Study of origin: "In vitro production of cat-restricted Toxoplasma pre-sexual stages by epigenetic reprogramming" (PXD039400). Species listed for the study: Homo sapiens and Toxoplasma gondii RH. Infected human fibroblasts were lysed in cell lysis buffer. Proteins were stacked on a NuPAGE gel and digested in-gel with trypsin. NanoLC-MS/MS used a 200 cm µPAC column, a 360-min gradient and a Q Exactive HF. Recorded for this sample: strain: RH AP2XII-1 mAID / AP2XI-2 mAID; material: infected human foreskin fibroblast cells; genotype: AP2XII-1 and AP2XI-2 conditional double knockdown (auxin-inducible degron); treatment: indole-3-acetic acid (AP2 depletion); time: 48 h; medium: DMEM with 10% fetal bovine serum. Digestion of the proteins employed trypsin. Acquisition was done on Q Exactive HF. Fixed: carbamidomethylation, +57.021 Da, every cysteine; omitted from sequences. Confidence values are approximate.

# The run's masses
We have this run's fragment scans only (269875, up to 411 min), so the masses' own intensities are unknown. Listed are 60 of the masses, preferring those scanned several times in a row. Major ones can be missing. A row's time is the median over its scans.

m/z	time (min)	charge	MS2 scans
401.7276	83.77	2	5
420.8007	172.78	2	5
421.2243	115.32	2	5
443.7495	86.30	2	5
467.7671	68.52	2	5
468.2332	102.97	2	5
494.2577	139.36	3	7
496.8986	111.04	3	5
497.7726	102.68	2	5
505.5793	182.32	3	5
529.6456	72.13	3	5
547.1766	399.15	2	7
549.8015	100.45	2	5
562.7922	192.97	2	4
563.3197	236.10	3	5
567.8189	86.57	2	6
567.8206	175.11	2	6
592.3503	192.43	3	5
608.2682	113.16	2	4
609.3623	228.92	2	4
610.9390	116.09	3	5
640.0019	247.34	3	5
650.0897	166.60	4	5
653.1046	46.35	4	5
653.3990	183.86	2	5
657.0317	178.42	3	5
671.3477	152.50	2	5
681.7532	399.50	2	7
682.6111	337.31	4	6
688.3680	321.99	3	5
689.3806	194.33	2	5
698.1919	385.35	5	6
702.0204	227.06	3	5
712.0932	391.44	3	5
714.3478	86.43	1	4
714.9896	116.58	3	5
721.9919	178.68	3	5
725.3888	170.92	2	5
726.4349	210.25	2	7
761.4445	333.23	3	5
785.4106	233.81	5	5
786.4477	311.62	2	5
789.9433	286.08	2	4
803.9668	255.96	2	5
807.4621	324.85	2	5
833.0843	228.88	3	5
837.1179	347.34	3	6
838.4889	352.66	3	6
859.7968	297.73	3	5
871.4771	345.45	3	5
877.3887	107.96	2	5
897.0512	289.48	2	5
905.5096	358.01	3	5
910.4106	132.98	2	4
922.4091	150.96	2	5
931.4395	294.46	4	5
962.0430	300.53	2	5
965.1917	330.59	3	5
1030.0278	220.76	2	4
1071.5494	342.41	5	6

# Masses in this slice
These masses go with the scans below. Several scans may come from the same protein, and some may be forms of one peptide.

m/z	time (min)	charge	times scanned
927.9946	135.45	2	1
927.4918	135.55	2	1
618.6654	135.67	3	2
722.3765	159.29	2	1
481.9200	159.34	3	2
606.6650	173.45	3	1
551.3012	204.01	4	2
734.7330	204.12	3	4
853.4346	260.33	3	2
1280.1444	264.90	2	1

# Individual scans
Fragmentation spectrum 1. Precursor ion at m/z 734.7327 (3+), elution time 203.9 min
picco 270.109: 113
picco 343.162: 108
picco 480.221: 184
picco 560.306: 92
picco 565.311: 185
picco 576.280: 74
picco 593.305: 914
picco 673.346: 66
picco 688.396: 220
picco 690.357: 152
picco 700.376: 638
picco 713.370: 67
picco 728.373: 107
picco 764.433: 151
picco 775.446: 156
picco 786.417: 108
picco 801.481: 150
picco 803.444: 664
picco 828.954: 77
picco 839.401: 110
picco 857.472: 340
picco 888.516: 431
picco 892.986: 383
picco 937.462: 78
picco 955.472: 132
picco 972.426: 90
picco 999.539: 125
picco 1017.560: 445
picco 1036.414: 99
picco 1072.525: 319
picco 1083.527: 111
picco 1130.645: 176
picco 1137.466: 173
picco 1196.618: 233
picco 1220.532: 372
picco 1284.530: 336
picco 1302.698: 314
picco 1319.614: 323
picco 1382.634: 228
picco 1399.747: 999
Labelled peaks: 560.31 is y(5); 688.40 is y(6); 801.48 is y(7); 888.52 is y(8); 1017.56 is y(9); 1130.65 is y(10); 1302.70 is y(12); 1399.75 is y(13); 700.38 is y(13)²⁺; 480.22 is b(4); 593.31 is b(5); 690.36 is b(6); 803.44 is b(7); 999.54 is y(9)-H2O; 576.28 is b(5)-NH3; 786.42 is b(7)-NH3; 565.31 is a(5); 775.45 is a(7); 270.11 is int. PGD; 343.16 is int. LDN
Rank 1: HLDNLPLPGDIESLKDQLGK - 99%
Source protein: Putative transmembrane protein (BN1205_014440, A0A0F7UMW9, Toxoplasma gondii)

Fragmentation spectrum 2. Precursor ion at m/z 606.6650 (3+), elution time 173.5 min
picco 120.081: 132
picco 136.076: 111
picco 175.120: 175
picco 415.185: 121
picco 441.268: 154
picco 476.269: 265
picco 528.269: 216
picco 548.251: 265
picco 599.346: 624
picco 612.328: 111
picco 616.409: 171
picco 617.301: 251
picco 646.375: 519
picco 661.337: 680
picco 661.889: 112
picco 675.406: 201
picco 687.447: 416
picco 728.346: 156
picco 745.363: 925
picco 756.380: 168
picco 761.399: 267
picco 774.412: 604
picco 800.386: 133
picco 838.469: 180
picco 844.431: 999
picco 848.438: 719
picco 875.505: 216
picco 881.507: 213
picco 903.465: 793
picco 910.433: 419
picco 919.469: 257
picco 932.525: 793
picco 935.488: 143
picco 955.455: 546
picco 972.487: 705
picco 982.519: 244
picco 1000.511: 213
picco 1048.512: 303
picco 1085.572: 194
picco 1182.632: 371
Labelled peaks: 616.41 is y(6); 687.45 is y(7); 875.51 is y(9); 932.53 is y(10); 1000.51 is b(11); 982.52 is b(11)-H2O
Rank 1: SKENGGSLIGGMATAALLK - 90%
Source protein: Putative transmembrane protein (BN1205_014440, A0A0F7UMW9, Toxoplasma gondii)

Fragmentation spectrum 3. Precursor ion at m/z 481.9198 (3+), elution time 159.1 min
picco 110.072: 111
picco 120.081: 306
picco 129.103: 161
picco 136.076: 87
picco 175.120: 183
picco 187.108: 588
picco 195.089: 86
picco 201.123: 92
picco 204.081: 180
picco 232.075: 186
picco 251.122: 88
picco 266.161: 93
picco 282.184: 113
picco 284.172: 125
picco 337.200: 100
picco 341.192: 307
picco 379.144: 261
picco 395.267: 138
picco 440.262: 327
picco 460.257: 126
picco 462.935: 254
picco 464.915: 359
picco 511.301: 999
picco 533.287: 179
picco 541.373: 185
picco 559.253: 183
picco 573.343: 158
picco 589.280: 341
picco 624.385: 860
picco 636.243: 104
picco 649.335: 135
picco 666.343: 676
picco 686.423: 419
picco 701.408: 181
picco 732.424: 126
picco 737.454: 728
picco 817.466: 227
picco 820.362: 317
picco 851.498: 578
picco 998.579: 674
Labelled peaks: 284.17 is y(2); 341.19 is y(3); 440.26 is y(4); 511.30 is y(5); 624.39 is y(6); 737.45 is y(7); 851.50 is y(8); 998.58 is y(9); 820.36 is b(7); 129.10 is y(1)-H2O; 266.16 is y(2)-H2O; 187.11 is a(2); 195.09 is int. GH; 204.08 is int. CA-CO; 232.08 is int. CA; 379.14 is int. CAF; 110.07 is Imm-H; 120.08 is Imm-F
Rank 1: DVCAFNLLAVGHK - 99%
Source protein: Putative transmembrane protein (BN1205_014440, A0A0F7UMW9, Toxoplasma gondii)

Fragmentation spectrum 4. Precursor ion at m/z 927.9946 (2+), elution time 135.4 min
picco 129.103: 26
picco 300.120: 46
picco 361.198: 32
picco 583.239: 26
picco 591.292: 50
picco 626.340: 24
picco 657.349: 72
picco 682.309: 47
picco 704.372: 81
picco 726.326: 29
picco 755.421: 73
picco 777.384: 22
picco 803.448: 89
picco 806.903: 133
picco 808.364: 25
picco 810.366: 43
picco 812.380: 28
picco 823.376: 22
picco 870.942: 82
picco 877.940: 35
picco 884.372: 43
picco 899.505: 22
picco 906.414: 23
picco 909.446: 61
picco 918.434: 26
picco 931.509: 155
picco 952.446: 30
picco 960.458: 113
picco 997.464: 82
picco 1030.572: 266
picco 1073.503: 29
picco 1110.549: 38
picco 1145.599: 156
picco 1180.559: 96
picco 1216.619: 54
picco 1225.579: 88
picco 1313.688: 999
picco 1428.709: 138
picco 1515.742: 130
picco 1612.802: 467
Labelled peaks: 361.20 is y(2); 591.29 is y(4); 704.37 is y(5); 803.45 is y(6); 931.51 is y(7); 1030.57 is y(8); 1145.60 is y(9); 1216.62 is y(10); 1313.69 is y(11); 657.35 is y(11)²⁺; 1428.71 is y(12); 1515.74 is y(13); 1612.80 is y(14); 806.90 is y(14)²⁺; 870.94 is y(15)²⁺; 300.12 is int. PSD; 583.24 is int. PSDPAD
Rank 1: LKPSDPADVQVITEWR at M+1 - 99%
Source protein: Putative transmembrane protein (BN1205_014440, A0A0F7UMW9, Toxoplasma gondii)

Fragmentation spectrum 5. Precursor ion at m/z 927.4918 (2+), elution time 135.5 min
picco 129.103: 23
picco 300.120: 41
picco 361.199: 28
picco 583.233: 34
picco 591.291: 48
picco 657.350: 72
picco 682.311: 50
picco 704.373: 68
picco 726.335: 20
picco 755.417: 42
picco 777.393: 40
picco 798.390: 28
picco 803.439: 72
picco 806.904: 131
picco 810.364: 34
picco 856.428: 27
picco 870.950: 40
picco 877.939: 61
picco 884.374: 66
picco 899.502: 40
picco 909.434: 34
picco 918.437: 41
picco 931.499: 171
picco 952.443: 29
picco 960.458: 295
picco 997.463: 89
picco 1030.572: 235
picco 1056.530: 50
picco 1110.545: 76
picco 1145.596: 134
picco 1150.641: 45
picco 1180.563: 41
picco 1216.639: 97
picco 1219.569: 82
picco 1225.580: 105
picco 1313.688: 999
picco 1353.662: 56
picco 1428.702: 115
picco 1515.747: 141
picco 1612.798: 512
Labelled peaks: 361.20 is y(2); 591.29 is y(4); 704.37 is y(5); 803.44 is y(6); 931.50 is y(7); 1030.57 is y(8); 1145.60 is y(9); 1216.64 is y(10); 1313.69 is y(11); 657.35 is y(11)²⁺; 1428.70 is y(12); 1515.75 is y(13); 1612.80 is y(14); 806.90 is y(14)²⁺; 870.95 is y(15)²⁺; 798.39 is y(14)-NH3²⁺; 300.12 is int. PSD; 583.23 is int. PSDPAD
Rank 1: LKPSDPADVQVITEWR - 99%
Source protein: Putative transmembrane protein (BN1205_014440, A0A0F7UMW9, Toxoplasma gondii)

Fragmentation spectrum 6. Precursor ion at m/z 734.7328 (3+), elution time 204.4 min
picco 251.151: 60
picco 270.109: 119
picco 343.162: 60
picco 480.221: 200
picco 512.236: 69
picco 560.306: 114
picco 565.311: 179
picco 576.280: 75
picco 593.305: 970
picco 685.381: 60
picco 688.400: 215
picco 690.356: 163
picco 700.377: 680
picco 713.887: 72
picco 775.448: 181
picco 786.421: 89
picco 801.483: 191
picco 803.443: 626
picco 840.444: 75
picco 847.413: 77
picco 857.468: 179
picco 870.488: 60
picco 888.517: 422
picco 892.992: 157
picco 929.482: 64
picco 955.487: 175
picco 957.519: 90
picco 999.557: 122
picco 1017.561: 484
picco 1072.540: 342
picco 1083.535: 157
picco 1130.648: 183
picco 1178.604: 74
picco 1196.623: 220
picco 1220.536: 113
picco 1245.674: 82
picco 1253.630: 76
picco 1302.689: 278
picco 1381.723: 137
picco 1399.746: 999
Same precursor as scan 1. Shared peaks include scan 1's y(6), y(7), y(8), y(9), y(10), y(12), y(13) and y(13)²⁺.
Labelled peaks: 560.31 is y(5); 688.40 is y(6); 801.48 is y(7); 888.52 is y(8); 1017.56 is y(9); 1130.65 is y(10); 1245.67 is y(11); 1302.69 is y(12); 1399.75 is y(13); 700.38 is y(13)²⁺; 251.15 is b(2); 480.22 is b(4); 593.31 is b(5); 690.36 is b(6); 803.44 is b(7); 957.52 is b(9); 1072.54 is b(10); 999.56 is y(9)-H2O; 1381.72 is y(13)-H2O; 576.28 is b(5)-NH3; 786.42 is b(7)-NH3; 565.31 is a(5); 775.45 is a(7); 270.11 is int. PGD; 343.16 is int. LDN; 512.24 is int. PGDIE
Rank 1: HLDNLPLPGDIESLKDQLGK - 99%
Source protein: Putative transmembrane protein (BN1205_014440, A0A0F7UMW9, Toxoplasma gondii)

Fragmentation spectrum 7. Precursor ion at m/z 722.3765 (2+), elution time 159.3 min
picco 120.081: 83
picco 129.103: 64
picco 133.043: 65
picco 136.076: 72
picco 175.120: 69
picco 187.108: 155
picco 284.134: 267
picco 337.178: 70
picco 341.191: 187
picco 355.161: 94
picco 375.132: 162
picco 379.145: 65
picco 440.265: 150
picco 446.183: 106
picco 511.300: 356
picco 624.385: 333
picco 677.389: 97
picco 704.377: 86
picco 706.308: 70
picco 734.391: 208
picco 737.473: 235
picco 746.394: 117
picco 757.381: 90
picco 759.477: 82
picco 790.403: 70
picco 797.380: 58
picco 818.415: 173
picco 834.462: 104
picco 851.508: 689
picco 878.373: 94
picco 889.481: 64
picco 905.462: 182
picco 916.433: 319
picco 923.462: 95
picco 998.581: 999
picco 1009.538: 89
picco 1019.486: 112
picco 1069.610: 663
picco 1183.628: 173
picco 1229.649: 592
Same neutral mass as scan 3, at another charge and at about the same time. The peaks in common include that scan's y(3), y(4), y(5), y(6), y(8) and y(9).
Labelled peaks: 341.19 is y(3); 440.27 is y(4); 511.30 is y(5); 624.39 is y(6); 737.47 is y(7); 851.51 is y(8); 998.58 is y(9); 1069.61 is y(10); 1229.65 is y(11); 375.13 is b(3); 129.10 is y(1)-H2O; 916.43 is b(8)-NH3; 187.11 is a(2); 379.15 is int. CAF; 120.08 is Imm-F; 133.04 is Imm-C(cam)
Rank 1: DVCAFNLLAVGHK - 99%
Source protein: Putative transmembrane protein (BN1205_014440, A0A0F7UMW9, Toxoplasma gondii)

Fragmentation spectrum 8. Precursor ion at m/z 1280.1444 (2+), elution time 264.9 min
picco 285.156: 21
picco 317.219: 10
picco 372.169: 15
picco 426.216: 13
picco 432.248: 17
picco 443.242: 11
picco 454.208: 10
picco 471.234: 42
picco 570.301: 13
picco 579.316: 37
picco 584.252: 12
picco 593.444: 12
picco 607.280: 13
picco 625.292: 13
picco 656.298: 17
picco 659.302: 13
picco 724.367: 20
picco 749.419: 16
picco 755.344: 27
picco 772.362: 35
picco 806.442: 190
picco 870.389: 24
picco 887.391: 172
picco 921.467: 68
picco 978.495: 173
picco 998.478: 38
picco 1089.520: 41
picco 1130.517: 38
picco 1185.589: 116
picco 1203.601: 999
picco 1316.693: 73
Labelled peaks: 317.22 is y(3); 432.25 is y(4); 579.32 is y(5); 749.42 is y(7); 806.44 is y(8); 921.47 is y(9); 978.50 is y(10); 1203.60 is y(12); 1316.69 is y(13); 285.16 is b(3); 471.23 is b(4); 570.30 is b(5); 1130.52 is b(11); 1089.52 is y(11)-NH3; 1185.59 is y(12)-H2O; 454.21 is b(4)-NH3; 998.48 is b(9)-H2O; 443.24 is a(4); 372.17 is int. NAW
Rank 1: VNAWVEDTTGGLIPQGN[Deamidated]GGIFDIGK - 99%
Source protein: Putative transmembrane protein (BN1205_014440, A0A0F7UMW9, Toxoplasma gondii)

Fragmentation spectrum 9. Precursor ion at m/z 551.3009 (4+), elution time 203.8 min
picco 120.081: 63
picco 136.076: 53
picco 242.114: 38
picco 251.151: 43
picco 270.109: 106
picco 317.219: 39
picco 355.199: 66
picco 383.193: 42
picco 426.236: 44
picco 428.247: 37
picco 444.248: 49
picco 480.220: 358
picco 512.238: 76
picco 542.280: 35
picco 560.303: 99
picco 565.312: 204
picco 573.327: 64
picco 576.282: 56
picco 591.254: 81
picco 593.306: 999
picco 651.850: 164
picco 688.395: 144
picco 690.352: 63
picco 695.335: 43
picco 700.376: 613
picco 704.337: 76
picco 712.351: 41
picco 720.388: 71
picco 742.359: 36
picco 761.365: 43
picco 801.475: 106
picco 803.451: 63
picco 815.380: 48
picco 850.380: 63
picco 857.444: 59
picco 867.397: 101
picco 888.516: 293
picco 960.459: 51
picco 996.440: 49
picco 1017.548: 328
Same neutral mass as scan 1, in a different charge state and at about the same time. The peaks in common include that scan's b(6), b(7), y(5), y(6), y(7), y(8), y(9) and y(13)²⁺.
Labelled peaks: 317.22 is y(3); 560.30 is y(5); 688.40 is y(6); 801.48 is y(7); 888.52 is y(8); 1017.55 is y(9); 651.85 is y(12)²⁺; 700.38 is y(13)²⁺; 251.15 is b(2); 480.22 is b(4); 593.31 is b(5); 690.35 is b(6); 803.45 is b(7); 428.25 is y(4)-NH3; 576.28 is b(5)-NH3; 565.31 is a(5); 270.11 is int. PGD; 383.19 is int. LPGD; 444.25 is int. SLKD; 512.24 is int. PGDIE
Rank 1: HLDNLPLPGDIESLKDQLGK - 99%
Source protein: Putative transmembrane protein (BN1205_014440, A0A0F7UMW9, Toxoplasma gondii)

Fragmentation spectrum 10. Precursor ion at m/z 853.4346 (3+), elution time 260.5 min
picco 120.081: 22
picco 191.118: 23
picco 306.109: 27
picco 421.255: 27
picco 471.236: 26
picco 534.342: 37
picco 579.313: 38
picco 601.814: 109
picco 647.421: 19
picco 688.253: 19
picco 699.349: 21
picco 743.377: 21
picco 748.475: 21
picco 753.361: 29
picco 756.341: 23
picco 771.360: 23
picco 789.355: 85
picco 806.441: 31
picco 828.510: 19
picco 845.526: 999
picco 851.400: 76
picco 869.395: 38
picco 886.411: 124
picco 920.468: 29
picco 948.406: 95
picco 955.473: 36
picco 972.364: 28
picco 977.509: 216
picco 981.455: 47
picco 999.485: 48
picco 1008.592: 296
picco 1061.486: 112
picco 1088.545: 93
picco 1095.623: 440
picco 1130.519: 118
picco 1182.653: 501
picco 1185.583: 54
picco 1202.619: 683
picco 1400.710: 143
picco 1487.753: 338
Compared with scan 8, the neutral mass is about 0.99 Da lighter. The peaks in common include that scan's b(4), b(11), y(5) and y(8). Moved by the same mass: that scan's y(10) to 977.51, y(12) to 1202.62.
Labelled peaks: 579.31 is y(5); 806.44 is y(8); 977.51 is y(10); 1202.62 is y(12); 601.81 is y(12)²⁺; 471.24 is b(4); 699.35 is b(6); 1130.52 is b(11); 1088.55 is y(11)-NH3; 1185.58 is y(12)-NH3; 120.08 is Imm-F
Rank 1: VNAWVEDTTGGLIPQGNGGIFDIGK - 90%
Source protein: Putative transmembrane protein (BN1205_014440, A0A0F7UMW9, Toxoplasma gondii)

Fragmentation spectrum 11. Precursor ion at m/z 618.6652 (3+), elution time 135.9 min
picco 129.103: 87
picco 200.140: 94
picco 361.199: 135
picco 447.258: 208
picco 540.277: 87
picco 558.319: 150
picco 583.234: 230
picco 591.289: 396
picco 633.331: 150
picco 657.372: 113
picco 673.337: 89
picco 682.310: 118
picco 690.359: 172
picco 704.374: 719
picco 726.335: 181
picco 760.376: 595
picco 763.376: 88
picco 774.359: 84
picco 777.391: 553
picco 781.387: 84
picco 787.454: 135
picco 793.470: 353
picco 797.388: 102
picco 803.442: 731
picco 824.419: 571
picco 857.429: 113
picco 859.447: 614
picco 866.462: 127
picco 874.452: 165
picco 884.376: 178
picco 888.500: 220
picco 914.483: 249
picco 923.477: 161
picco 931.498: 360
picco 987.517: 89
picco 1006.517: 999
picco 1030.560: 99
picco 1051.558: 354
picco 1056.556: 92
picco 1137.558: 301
Same neutral mass as scan 5, at another charge and at about the same time. Recurring here: scan 5's y(2), y(4), y(5), y(6), y(7) and y(8).
Labelled peaks: 361.20 is y(2); 591.29 is y(4); 704.37 is y(5); 803.44 is y(6); 931.50 is y(7); 1030.56 is y(8); 824.42 is b(8); 923.48 is b(9); 1051.56 is b(10); 914.48 is y(7)-NH3; 583.23 is int. PSDPAD
Rank 1: LKPSDPADVQVITEWR - 90%
Source protein: Putative transmembrane protein (BN1205_014440, A0A0F7UMW9, Toxoplasma gondii)

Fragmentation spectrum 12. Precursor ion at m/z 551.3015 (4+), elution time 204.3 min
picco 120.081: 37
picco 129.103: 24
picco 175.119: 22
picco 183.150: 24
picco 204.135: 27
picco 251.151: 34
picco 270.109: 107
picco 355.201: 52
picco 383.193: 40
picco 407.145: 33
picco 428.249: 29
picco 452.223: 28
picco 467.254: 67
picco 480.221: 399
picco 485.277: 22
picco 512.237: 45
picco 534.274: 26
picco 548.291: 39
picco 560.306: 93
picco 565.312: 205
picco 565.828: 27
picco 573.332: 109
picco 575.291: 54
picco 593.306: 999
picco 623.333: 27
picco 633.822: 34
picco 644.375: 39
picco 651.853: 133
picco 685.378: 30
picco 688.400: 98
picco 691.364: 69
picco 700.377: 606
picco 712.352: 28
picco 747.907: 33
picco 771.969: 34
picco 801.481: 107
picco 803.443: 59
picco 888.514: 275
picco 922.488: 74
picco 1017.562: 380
Same neutral mass as scan 6, at another charge and at about the same time. Shared peaks include that scan's b(5), b(7), y(5), y(6), y(7), y(8), y(9) and y(13)²⁺.
Labelled peaks: 204.14 is y(2); 560.31 is y(5); 688.40 is y(6); 801.48 is y(7); 888.51 is y(8); 1017.56 is y(9); 565.83 is y(10)²⁺; 651.85 is y(12)²⁺; 700.38 is y(13)²⁺; 467.25 is y(13)³⁺; 251.15 is b(2); 480.22 is b(4); 593.31 is b(5); 803.44 is b(7); 129.10 is y(1)-H2O; 428.25 is y(4)-NH3; 747.91 is y(14)-H2O²⁺; 575.29 is b(5)-H2O; 452.22 is a(4); 565.31 is a(5); 270.11 is int. PGD; 383.19 is int. LPGD; 512.24 is int. PGDIE
Rank 1: HLDNLPLPGDIESLKDQLGK - 99%
Source protein: Putative transmembrane protein (BN1205_014440, A0A0F7UMW9, Toxoplasma gondii)

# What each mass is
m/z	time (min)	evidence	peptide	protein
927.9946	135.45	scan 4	LKPSDPADVQVITEWR at M+1	Putative transmembrane protein (A0A0F7UMW9)
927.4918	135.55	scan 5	LKPSDPADVQVITEWR	Putative transmembrane protein (A0A0F7UMW9)
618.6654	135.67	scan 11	LKPSDPADVQVITEWR	Putative transmembrane protein (A0A0F7UMW9)
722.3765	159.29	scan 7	DVCAFNLLAVGHK	Putative transmembrane protein (A0A0F7UMW9)
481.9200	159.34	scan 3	DVCAFNLLAVGHK	Putative transmembrane protein (A0A0F7UMW9)
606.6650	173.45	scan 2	SKENGGSLIGGMATAALLK	Putative transmembrane protein (A0A0F7UMW9)
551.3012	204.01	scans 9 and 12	HLDNLPLPGDIESLKDQLGK	Putative transmembrane protein (A0A0F7UMW9)
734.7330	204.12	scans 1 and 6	HLDNLPLPGDIESLKDQLGK	Putative transmembrane protein (A0A0F7UMW9)
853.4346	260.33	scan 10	VNAWVEDTTGGLIPQGNGGIFDIGK	Putative transmembrane protein (A0A0F7UMW9)
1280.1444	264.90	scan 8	VNAWVEDTTGGLIPQGN[Deamidated]GGIFDIGK	Putative transmembrane protein (A0A0F7UMW9)

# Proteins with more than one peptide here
- Scans 1, 2, 3, 4, 5, 6, 7, 8, 9, 10, 11 and 12: 5 peptides of Putative transmembrane protein (BN1205_014440, A0A0F7UMW9, Toxoplasma gondii). These scans cover residues 293-337, 353-371 and 421-449 of its 538 residues.